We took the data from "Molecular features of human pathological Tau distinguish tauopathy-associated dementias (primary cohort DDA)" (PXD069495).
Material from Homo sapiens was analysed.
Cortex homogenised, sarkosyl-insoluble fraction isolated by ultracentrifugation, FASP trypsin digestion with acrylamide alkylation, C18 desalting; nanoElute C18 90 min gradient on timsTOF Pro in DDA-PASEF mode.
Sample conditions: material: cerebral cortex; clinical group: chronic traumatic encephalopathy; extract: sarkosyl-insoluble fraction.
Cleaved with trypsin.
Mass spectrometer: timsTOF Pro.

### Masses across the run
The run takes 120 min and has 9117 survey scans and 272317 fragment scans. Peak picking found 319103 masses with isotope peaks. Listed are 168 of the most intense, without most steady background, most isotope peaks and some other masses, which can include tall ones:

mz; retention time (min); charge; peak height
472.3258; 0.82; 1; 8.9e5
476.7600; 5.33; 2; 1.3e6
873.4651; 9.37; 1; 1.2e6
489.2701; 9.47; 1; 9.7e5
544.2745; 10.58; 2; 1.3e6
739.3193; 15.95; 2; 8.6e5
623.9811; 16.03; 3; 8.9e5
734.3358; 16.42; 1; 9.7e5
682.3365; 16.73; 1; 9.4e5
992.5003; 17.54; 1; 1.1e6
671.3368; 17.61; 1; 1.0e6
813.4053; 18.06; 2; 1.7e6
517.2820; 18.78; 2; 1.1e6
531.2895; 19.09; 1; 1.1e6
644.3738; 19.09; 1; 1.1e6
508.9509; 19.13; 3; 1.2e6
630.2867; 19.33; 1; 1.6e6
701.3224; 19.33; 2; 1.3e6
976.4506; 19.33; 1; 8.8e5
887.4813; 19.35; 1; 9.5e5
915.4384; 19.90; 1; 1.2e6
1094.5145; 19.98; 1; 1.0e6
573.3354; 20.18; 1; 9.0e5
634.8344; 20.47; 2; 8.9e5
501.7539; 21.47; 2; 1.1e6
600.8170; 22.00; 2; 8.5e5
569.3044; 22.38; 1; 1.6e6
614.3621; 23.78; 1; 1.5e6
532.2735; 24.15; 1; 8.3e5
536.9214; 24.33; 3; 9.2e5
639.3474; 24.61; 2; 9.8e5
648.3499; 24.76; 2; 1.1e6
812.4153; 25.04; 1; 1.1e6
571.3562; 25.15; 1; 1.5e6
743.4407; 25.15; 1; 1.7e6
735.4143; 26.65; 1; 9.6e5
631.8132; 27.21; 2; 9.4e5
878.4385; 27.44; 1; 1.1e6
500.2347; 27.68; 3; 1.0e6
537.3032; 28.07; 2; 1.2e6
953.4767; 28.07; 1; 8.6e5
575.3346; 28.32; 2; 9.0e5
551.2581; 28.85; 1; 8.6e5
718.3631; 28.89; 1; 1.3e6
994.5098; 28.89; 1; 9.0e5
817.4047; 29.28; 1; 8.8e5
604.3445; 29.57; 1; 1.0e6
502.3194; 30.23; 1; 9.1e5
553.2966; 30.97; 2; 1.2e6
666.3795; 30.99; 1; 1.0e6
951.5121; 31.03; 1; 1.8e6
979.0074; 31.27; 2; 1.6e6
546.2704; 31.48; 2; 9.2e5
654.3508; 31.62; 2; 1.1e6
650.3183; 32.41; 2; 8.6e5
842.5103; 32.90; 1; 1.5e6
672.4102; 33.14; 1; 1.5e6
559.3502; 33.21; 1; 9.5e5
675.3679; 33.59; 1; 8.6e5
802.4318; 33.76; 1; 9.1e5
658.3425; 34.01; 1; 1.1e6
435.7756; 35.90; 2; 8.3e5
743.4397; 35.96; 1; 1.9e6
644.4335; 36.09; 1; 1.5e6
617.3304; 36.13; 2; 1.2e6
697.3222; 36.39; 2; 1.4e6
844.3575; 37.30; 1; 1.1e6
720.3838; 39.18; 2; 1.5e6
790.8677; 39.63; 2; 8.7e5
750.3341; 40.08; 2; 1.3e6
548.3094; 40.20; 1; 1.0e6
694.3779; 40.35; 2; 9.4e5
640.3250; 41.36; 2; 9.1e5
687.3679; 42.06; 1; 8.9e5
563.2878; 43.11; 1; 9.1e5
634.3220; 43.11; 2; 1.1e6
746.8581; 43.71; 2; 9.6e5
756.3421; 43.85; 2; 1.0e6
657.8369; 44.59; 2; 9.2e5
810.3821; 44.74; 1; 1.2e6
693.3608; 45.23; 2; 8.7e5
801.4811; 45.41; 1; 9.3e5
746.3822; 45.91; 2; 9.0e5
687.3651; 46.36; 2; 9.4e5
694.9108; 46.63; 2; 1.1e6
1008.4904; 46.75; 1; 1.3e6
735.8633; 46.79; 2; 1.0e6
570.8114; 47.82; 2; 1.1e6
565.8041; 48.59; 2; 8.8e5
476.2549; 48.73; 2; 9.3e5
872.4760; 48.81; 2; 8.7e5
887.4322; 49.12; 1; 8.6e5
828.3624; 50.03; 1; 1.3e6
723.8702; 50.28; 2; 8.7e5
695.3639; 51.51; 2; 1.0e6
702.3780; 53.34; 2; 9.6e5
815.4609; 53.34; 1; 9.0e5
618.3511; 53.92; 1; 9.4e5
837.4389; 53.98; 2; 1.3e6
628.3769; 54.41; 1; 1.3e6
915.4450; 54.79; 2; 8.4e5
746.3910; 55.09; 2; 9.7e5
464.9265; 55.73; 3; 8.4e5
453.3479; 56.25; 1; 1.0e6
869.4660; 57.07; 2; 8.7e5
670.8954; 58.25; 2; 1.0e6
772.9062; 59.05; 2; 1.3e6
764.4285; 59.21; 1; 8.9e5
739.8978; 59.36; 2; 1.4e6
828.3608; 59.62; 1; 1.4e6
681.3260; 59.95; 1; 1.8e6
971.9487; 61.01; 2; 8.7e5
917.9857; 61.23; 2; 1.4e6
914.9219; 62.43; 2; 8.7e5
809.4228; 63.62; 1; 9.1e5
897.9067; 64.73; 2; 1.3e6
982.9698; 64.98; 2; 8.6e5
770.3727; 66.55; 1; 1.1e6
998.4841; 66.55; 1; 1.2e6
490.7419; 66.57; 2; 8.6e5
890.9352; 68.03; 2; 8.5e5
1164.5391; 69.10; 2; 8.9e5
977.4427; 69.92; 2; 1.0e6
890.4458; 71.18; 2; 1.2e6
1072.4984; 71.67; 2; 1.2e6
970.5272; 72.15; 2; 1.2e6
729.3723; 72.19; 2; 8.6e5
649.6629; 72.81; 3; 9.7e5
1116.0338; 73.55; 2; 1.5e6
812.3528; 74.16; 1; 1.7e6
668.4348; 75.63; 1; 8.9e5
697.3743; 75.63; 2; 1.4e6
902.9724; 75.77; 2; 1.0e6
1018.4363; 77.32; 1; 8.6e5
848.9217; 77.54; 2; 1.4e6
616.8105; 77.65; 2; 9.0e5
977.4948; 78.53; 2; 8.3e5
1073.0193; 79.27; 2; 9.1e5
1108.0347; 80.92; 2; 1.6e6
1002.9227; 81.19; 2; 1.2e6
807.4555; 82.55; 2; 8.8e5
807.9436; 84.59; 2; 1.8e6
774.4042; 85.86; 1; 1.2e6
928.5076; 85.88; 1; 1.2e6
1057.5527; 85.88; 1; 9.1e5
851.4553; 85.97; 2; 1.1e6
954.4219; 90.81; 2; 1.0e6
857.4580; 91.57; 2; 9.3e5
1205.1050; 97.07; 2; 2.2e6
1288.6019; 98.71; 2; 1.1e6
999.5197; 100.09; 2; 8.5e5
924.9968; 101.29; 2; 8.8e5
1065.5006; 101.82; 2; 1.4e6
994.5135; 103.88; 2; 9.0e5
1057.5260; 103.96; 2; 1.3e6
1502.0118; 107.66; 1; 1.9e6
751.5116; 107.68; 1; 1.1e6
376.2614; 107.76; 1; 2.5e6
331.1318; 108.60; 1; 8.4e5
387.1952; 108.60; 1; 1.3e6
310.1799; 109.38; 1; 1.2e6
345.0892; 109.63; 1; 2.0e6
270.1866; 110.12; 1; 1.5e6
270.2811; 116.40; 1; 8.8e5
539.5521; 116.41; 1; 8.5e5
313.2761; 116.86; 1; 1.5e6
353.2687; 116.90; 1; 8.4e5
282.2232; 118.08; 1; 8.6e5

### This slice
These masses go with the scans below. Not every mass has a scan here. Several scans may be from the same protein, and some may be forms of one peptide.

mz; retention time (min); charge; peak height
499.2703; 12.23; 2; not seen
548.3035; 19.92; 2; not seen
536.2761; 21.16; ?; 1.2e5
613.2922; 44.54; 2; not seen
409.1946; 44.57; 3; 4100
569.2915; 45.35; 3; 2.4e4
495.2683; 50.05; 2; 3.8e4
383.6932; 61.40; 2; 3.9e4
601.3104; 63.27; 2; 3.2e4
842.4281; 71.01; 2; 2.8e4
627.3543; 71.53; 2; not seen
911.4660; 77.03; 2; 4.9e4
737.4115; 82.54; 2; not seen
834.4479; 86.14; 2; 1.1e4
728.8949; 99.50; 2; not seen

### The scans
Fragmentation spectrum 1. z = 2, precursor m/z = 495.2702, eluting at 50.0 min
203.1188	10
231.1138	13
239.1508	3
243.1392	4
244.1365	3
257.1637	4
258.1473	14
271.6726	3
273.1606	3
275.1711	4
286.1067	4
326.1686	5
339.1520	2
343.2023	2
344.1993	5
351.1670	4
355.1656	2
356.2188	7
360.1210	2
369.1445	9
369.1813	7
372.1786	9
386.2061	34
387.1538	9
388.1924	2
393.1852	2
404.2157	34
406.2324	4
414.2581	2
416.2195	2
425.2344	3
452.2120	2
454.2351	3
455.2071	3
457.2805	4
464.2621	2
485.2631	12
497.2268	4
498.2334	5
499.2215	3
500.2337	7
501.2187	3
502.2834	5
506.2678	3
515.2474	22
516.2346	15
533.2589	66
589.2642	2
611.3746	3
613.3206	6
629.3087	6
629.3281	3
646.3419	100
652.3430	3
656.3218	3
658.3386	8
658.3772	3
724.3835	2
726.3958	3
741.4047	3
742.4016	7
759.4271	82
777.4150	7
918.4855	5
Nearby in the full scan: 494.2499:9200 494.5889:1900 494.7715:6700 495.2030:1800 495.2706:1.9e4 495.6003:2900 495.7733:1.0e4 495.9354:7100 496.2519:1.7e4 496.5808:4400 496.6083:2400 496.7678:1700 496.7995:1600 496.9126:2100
What each peak is:
mz,ion
275.1711,y2+ +QK
404.2157,y3+ +E
533.2589,y4+ +E
646.3419,y5+ +L
257.1637,b2+ +KQ
344.1993,b3+ +S
457.2805,b4+ +L
258.1473,y2-NH3+
386.2061,y3-H2O+
515.2474,y4-H2O+
516.2346,y4-NH3+
629.3087,y5-NH3+
239.1508,b2-H2O+
369.1445,EEQ-H2O internal
372.1786,LEE internal
387.1538,EEQ internal
500.2337,LEEQ internal
Call: KQSLEEQK 90%
Protein: Structural maintenance of chromosomes protein 1A (SMC1A, Q14683)

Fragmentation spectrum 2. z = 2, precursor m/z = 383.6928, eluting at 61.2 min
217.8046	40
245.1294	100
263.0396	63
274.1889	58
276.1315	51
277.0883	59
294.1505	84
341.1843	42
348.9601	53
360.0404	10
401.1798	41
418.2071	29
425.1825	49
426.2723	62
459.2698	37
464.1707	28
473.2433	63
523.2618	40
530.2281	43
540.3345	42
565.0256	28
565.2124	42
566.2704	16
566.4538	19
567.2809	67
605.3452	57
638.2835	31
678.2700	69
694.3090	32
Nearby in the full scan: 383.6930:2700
What each peak is: none
Call: unassigned

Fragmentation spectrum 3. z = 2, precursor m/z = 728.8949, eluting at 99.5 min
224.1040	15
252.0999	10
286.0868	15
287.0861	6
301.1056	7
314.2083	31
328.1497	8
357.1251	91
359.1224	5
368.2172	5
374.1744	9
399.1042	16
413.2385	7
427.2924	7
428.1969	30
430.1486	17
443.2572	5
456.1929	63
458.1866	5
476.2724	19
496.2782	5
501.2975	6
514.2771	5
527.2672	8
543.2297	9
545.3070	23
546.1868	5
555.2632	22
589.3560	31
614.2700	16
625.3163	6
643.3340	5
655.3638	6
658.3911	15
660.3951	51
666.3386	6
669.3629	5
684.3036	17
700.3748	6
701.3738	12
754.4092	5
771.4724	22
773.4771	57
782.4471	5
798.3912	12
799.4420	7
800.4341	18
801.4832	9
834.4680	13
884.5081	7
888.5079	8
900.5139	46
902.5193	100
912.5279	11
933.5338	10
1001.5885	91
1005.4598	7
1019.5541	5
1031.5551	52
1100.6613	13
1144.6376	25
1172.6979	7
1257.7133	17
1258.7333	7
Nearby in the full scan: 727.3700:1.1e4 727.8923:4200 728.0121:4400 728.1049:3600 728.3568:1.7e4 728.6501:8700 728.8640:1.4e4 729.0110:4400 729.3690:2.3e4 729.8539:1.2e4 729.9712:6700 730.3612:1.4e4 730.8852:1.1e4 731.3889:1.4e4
What each peak is:
mz,ion
476.2724,y4+
589.3560,y5+ +L
660.3951,y6+ +A
773.4771,y7+ +L
902.5193,y8+ +E
1001.5885,y9+ +V
501.2975,y9++
1100.6613,y10+ +V
286.0868,b2+ +[Gln->pyro-Glu]-QC[Propionamide]
357.1251,b3+ +A
456.1929,b4+ +V
555.2632,b5+ +V
684.3036,b6+ +E
884.5081,y8-H2O+
428.1969,a4+
527.2672,a5+
413.2385,VELA internal
Call: [Gln->pyro-Glu]-QC[Propionamide]AVVELALDTIK 99%
Protein: Protein unc-13 homolog A (UNC13A, Q9UPW8)
Probably co-isolated: TVLIMELINNVAK [z=2] - b3+ 314.2083, b4+ 427.2924, y5+ 545.3070, y6+ 658.3911, y7+ 771.4724, y8+ 900.5139, y9+ 1031.5551, y10+ 1144.6376

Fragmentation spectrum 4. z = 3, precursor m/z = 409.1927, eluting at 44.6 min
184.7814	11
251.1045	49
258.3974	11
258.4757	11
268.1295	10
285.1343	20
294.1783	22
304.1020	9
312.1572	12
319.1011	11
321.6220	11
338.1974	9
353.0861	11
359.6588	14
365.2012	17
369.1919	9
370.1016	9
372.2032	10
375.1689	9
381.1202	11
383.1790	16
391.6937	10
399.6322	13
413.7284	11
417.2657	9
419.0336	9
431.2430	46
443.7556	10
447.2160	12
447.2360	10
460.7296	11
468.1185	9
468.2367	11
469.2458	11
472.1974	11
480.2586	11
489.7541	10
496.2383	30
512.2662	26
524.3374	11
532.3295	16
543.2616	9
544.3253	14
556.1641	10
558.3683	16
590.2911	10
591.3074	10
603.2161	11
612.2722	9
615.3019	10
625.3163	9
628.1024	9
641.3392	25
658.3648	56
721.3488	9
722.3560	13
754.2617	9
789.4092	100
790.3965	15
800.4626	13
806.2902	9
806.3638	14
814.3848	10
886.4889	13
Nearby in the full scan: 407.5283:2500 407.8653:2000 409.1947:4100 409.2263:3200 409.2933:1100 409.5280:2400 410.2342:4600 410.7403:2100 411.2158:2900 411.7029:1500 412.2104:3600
What each peak is:
mz,ion
294.1783,y2+ +FK
431.2430,y3+ +H
544.3253,y4+ +L
658.3648,y5+ +N
789.4092,y6+ +M
641.3392,y5-NH3+
496.2383,MNLH internal
512.2662,NLHF internal
Call: SADYMNLHFK 99%
Protein: Protein unc-13 homolog A (UNC13A, Q9UPW8) (or a close relative)

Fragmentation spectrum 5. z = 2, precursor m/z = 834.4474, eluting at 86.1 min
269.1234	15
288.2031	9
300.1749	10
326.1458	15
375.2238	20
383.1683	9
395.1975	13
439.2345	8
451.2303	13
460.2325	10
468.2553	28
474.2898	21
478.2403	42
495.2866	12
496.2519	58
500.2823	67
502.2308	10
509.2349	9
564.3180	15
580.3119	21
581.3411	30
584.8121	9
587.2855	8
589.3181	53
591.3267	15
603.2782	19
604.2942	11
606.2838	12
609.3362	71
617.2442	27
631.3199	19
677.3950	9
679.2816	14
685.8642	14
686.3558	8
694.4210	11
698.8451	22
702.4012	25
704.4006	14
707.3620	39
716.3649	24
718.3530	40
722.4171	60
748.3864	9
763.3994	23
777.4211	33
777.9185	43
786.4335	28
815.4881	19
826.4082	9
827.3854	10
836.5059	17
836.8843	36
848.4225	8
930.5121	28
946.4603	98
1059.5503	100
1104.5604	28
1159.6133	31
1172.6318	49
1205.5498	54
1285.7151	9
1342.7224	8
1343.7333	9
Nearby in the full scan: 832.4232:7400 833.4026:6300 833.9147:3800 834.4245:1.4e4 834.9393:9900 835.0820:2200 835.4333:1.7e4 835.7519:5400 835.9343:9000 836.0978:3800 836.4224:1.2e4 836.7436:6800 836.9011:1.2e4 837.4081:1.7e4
What each peak is:
mz,ion
288.2031,y2+ +IR
500.2823,y4+ +PD
631.3199,y5+ +M
718.3530,y6+ +S
946.4603,y8+ +ID
1059.5503,y9+ +I
1172.6318,y10+ +I
1285.7151,y11+ +L
1342.7224,y12+ +G
777.4211,y15++ +PGG
269.1234,b4+
326.1458,b5+ +G
383.1683,b6+ +G
496.2519,b7+ +L
609.3362,b8+ +I
722.4171,b9+ +I
478.2403,b7-H2O+
591.3267,b8-H2O+
704.4006,b9-H2O+
468.2553,a7+
581.3411,a8+
694.4210,a9+
777.9185,y15++ 13C
1343.7333,y12+ 13C
Call: GGPGGGLIIIDSMPDIR 99%
Protein: Protein unc-13 homolog A (UNC13A, Q9UPW8)

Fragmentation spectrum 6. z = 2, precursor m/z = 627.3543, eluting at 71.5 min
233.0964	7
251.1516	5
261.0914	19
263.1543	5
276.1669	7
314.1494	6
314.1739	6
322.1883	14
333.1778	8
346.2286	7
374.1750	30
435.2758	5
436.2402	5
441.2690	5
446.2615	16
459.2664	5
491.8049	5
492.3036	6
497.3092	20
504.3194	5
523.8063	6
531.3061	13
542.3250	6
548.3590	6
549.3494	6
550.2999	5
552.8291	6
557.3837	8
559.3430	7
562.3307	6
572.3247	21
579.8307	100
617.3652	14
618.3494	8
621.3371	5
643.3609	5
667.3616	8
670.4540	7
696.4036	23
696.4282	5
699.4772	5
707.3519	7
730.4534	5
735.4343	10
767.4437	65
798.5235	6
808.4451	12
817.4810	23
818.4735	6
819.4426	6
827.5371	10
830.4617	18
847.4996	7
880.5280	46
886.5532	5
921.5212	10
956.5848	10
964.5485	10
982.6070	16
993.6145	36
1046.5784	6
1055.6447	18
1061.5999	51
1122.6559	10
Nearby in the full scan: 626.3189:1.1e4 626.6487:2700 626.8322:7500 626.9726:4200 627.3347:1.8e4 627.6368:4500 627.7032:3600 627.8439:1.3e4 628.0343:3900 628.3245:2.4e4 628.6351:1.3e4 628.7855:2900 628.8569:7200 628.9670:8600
What each peak is:
mz,ion
333.1778,y3+ +GEK
446.2615,y4+ +L
559.3430,y5+ +L
696.4036,y6+ +H
767.4437,y7+ +A
880.5280,y8+ +L
993.6145,y9+ +L
497.3092,y9++
1122.6559,y10+ +E
261.0914,b2+ +ME
374.1750,b3+ +L
808.4451,b7+
921.5212,b8+ +L
542.3250,y5-NH3+
552.8291,y10-H2O++
233.0964,a2+
618.3494,precursor-H2O++
322.1883,LAH internal
435.2758,LLAH internal
Call: MELLAHLLGEK 99%
Protein: Glutathione S-transferase kappa 1 (GSTK1, Q9Y2Q3)
Probably co-isolated: VVVEQLNLLVK [z=2] - y6+ 699.4772, y7+ 827.5371, y8+ 956.5848, y9+ 1055.6447

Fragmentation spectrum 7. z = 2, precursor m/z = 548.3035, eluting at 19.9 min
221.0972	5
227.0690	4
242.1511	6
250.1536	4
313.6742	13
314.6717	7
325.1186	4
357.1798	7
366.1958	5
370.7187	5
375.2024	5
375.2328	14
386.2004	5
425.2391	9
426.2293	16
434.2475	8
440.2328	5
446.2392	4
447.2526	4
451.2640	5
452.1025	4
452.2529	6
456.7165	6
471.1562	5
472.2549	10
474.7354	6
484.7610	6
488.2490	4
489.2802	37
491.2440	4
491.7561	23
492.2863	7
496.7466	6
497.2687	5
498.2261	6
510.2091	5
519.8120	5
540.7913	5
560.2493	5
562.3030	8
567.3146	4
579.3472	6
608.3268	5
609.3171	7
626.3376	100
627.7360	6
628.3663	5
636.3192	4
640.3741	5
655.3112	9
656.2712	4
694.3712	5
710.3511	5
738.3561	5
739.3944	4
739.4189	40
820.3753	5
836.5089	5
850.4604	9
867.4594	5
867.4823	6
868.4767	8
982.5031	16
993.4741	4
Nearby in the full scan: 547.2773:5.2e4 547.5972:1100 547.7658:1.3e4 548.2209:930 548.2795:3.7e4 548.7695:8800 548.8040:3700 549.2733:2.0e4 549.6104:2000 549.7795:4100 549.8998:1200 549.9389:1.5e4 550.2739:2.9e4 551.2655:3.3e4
What each peak is:
mz,ion
375.2328,y3+ +SLR
489.2802,y4+ +N
626.3376,y5+ +H
313.6742,y5++
739.4189,y6+ +L
867.4823,y7+ +Q
434.2475,y7++
982.5031,y8+ +D
491.7561,y8++
357.1798,b3+ +LDQ
472.2549,y4-NH3+
608.3268,y5-H2O+
609.3171,y5-NH3+
850.4604,y7-NH3+
425.2391,y7-H2O++
452.2529,b4-H2O+
242.1511,QL internal
Call: LDQLHNSLR 99%
Protein: Protein unc-13 homolog A (UNC13A, Q9UPW8) (or a close relative)

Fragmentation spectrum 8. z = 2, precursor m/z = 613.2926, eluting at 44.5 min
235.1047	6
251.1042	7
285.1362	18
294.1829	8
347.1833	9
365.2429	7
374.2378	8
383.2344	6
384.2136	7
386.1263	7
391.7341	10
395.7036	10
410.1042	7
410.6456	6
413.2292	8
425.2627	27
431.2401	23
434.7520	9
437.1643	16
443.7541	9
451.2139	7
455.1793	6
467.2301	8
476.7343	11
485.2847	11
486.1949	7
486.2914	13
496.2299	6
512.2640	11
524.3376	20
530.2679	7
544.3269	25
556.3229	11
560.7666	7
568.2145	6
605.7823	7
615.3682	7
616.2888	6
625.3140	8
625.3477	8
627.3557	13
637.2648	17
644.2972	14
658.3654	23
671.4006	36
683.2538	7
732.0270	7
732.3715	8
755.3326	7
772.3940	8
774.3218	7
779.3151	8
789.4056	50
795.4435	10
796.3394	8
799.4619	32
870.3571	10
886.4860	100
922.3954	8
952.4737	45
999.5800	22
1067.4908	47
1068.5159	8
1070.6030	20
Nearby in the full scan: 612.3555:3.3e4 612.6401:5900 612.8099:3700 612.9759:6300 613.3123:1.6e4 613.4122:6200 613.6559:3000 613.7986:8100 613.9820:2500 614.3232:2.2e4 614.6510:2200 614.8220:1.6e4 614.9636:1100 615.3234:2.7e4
The same neutral mass as scan 4, at another charge and at about the same time. Shared peaks include scan 4's y2+, y3+, y4+, y5+ and y6+.
What each peak is:
mz,ion
294.1829,y2+ +FK
431.2401,y3+ +H
544.3269,y4+ +L
658.3654,y5+ +N
789.4056,y6+ +M
952.4737,y7+ +Y
476.7343,y7++
1067.4908,y8+ +D
437.1643,b4+
568.2145,b5+ +M
413.2292,y3-H2O+
772.3940,y6-NH3+
560.7666,y9-H2O++
496.2299,MNLH internal
512.2640,NLHF internal
Call: SADYMNLHFK 99%
Protein: Protein unc-13 homolog A (UNC13A, Q9UPW8) (or a close relative)

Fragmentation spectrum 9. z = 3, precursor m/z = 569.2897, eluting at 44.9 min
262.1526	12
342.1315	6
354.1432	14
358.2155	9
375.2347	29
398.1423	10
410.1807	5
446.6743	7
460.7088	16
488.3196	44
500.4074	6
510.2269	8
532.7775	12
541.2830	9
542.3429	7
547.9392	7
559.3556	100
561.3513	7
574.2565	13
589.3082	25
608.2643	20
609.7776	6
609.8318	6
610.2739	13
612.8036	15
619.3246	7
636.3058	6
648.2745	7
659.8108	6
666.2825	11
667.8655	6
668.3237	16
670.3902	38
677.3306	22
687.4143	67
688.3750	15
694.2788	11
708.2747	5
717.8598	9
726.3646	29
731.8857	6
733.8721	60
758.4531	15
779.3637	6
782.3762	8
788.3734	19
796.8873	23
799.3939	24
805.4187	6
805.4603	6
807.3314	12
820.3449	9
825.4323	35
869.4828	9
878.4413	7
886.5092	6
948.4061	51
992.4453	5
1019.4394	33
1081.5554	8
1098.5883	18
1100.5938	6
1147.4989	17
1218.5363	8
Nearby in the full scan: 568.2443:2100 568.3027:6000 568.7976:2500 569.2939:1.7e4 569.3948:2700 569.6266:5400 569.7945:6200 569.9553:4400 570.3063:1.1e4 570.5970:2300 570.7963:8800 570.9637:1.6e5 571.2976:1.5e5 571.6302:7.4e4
What each peak is: none
Call: no confident match

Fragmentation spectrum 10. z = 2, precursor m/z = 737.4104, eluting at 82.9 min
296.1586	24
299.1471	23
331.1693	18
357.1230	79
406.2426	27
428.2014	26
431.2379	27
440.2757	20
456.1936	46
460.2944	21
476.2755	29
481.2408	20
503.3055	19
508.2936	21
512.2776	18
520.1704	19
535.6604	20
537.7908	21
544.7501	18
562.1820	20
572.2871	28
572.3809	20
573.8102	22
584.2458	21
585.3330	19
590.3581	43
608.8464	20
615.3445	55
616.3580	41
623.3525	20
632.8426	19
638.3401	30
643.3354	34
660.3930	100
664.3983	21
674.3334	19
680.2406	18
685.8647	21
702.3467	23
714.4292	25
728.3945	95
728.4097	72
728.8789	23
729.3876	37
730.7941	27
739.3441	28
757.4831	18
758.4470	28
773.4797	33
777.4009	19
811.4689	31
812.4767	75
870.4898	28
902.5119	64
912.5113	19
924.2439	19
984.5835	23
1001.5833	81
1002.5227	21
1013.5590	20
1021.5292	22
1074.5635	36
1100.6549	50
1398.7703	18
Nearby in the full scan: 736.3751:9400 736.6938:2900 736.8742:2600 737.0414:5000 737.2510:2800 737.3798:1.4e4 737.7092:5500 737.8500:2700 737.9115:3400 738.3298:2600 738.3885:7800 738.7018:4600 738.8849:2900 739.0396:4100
Compared with scan 3, the neutral mass is about 17.03 Da heavier. Shared peaks include that scan's y4+, y6+, y7+, y8+, y9+ and y10+. Shifted by that mass: scan 3's b5+ to 572.2871.
What each peak is:
mz,ion
476.2755,y4+
660.3930,y6+ +AL
773.4797,y7+ +L
902.5119,y8+ +E
1001.5833,y9+ +V
1100.6549,y10+ +V
572.2871,b5+
357.1230,b3-NH3+
456.1936,b4-NH3+
728.3945,precursor-H2O++
728.8789,precursor-NH3++
Call: QC[Propionamide]AVVELALDTIK 99%
Protein: Protein unc-13 homolog A (UNC13A, Q9UPW8)

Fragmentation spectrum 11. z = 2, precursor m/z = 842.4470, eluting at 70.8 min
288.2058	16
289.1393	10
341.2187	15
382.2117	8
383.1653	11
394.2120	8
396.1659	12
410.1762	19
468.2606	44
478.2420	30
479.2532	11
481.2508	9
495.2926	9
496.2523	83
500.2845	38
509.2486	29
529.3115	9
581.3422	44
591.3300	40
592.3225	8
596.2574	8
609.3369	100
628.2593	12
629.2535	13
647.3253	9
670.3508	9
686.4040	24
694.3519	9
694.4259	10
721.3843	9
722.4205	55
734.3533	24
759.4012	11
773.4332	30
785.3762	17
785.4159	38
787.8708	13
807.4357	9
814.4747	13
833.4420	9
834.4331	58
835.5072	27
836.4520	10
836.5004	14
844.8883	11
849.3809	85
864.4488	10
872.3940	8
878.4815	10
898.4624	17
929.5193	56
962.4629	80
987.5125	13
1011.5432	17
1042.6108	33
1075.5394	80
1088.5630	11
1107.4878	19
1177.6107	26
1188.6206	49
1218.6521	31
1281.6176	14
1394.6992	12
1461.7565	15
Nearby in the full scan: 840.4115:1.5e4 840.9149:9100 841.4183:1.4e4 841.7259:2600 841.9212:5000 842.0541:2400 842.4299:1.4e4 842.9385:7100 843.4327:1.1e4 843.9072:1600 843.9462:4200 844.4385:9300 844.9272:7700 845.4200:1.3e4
Relative to scan 5, this peptide measures about 16.00 Da heavier. Shared peaks include that scan's b6+, b7+, b8+, b9+, y2+ and y4+. Shifted by that mass: that scan's y5+ to 647.3253, y6+ to 734.3533, y8+ to 962.4629, y9+ to 1075.5394, y10+ to 1188.6206.
What each peak is:
mz,ion
288.2058,y2+ +IR
500.2845,y4+ +PD
647.3253,y5+ +M[Oxidation]
734.3533,y6+ +S
849.3809,y7+ +D
962.4629,y8+ +I
1075.5394,y9+ +I
1188.6206,y10+ +I
785.4159,y15++
383.1653,b6+
496.2523,b7+ +L
609.3369,b8+ +I
722.4205,b9+ +I
835.5072,b10+ +I
670.3508,y6-CH4SO+
785.3762,y7-CH4SO+
898.4624,y8-CH4SO+
1011.5432,y9-CH4SO+
478.2420,b7-H2O+
591.3300,b8-H2O+
468.2606,a7+
581.3422,a8+
694.4259,a9+
833.4420,precursor-H2O++
341.2187,GGLI internal
382.2117,PGGGL internal
495.2926,PGGGLI internal
Call: GGPGGGLIIIDSM[Oxidation]PDIR 99%
Protein: Protein unc-13 homolog A (UNC13A, Q9UPW8)
Probably co-isolated: M[Oxidation]VYWTDITEPSIGR [z=2] - b3+ 410.1762, y5+ 529.3115, b4+ 596.2574, y7+ 759.4012, y9+ 987.5125, y10+ 1088.5630

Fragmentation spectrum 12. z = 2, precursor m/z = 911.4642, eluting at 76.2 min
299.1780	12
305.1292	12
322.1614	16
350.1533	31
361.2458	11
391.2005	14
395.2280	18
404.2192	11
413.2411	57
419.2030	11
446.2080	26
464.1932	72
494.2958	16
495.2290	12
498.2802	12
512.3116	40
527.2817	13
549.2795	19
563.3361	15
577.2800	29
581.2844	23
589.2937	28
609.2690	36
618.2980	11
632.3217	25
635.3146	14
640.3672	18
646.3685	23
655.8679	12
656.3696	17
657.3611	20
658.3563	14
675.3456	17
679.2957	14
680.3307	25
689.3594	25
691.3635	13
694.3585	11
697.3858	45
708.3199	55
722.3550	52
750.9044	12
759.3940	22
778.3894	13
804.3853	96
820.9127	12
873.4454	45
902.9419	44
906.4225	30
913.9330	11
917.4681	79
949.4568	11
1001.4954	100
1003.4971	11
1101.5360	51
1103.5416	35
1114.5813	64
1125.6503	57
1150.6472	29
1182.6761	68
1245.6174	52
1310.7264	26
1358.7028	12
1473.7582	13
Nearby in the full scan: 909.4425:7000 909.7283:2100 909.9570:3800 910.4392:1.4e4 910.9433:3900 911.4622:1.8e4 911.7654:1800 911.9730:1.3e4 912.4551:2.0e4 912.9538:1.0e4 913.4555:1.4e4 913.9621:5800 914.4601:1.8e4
What each peak is: none
Call: no peptide assigned
Some peaks fit a peptide that may have been co-isolated: EVIAVQGPPDGTVLVSIK [z=2] - b4+ 413.2411, b5+ 512.3116, b6+ 640.3672, b7+ 697.3858, y11+ 1125.6503, y12+ 1182.6761, y13+ 1310.7264

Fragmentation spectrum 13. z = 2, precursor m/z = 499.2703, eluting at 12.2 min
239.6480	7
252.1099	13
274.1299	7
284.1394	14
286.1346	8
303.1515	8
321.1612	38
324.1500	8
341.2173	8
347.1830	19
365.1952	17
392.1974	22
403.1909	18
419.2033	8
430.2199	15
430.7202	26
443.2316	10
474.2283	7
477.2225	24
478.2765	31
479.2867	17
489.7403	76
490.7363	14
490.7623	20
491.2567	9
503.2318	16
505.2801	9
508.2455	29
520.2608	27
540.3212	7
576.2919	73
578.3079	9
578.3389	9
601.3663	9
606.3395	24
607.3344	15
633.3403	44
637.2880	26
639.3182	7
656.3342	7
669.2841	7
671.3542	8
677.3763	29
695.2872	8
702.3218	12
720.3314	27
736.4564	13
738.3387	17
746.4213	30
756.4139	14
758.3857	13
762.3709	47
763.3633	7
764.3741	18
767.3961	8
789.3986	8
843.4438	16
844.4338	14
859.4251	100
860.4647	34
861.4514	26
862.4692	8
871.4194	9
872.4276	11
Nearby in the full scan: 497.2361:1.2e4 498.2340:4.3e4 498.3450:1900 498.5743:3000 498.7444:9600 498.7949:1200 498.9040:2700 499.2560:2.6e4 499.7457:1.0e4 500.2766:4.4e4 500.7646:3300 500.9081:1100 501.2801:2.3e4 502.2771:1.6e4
What each peak is:
mz,ion
321.1612,y2+ +C[Propionamide]K
392.1974,y3+ +A
520.2608,y4+ +Q
633.3403,y5+ +L
746.4213,y6+ +L
860.4647,y7+ +N
252.1099,b2+ +HN
365.1952,b3+ +L
478.2765,b4+ +L
606.3395,b5+ +Q
677.3763,b6+ +A
303.1515,y2-H2O+
503.2318,y4-NH3+
843.4438,y7-NH3+
347.1830,b3-H2O+
578.3389,a5+
490.7623,precursor-NH3++
341.2173,NLL internal
Call: HNLLQAC[Propionamide]K 99%
Protein: Structural maintenance of chromosomes protein 1A (SMC1A, Q14683)
Probably co-isolated: HPWVC[Propionamide]QR [z=2] - y3+ 477.2225, y4+ 576.2919, y5+ 762.3709, y6+ 859.4251

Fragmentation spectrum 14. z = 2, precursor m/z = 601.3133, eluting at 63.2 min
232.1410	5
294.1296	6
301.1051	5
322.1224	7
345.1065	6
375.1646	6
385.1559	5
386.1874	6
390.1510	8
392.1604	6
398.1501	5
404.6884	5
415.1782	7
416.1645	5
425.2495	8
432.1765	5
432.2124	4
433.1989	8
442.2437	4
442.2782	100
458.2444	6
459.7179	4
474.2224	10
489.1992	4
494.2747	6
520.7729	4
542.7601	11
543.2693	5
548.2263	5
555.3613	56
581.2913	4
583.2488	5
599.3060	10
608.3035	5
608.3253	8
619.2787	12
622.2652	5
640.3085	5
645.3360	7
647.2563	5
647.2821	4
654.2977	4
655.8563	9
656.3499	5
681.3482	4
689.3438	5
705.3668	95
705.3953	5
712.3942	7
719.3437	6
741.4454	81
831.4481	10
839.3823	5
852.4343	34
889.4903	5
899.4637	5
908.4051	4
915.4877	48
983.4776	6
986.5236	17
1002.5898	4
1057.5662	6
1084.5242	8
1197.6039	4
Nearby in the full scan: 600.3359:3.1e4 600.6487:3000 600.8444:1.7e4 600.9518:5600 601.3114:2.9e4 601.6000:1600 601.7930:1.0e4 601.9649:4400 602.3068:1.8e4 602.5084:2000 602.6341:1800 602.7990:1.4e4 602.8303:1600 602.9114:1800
What each peak is:
mz,ion
232.1410,y2+ +GR
442.2782,y4+ +PL
555.3613,y5+ +L
741.4454,y6+ +W
915.4877,y7+ +C[Propionamide]
458.2444,y7++
986.5236,y8+ +A
1057.5662,y9+ +A
647.2563,b6+
425.2495,y4-NH3+
520.7729,y9-NH3++
839.3823,b8-H2O+
Call: GSAAC[Propionamide]WLPLGR 99%
Protein: Protein unc-13 homolog A (UNC13A, Q9UPW8)

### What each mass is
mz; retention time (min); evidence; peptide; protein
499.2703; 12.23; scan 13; HNLLQAC[Propionamide]K; SMC1A
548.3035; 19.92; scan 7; LDQLHNSLR; UNC13A (or a close relative)
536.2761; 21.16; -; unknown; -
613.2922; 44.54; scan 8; SADYMNLHFK; UNC13A (or a close relative)
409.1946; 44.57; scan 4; SADYMNLHFK; UNC13A (or a close relative)
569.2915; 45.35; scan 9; unknown; -
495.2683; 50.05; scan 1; KQSLEEQK; SMC1A
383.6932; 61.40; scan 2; unknown; -
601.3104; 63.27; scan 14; GSAAC[Propionamide]WLPLGR; UNC13A
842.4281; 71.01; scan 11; GGPGGGLIIIDSM[Oxidation]PDIR; UNC13A
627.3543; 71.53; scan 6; MELLAHLLGEK; GSTK1
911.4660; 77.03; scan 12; unknown; -
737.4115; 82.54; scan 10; QC[Propionamide]AVVELALDTIK; UNC13A
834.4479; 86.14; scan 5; GGPGGGLIIIDSMPDIR; UNC13A
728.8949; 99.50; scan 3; [Gln->pyro-Glu]-QC[Propionamide]AVVELALDTIK; UNC13A

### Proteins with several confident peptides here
- Scans 1 and 13: 2 peptides of Structural maintenance of chromosomes protein 1A (SMC1A, Q14683). These scans cover residues 446-453 and 927-934 of its 1233 residues.
- Scans 3, 4, 5, 7, 8, 10, 11 and 14: 5 peptides of Protein unc-13 homolog A (UNC13A, Q9UPW8). These scans cover residues 479-495, 937-945, 1110-1119, 1458-1470 and 1647-1657 of its 1703 residues. 2 of the peptides could also come from a close relative.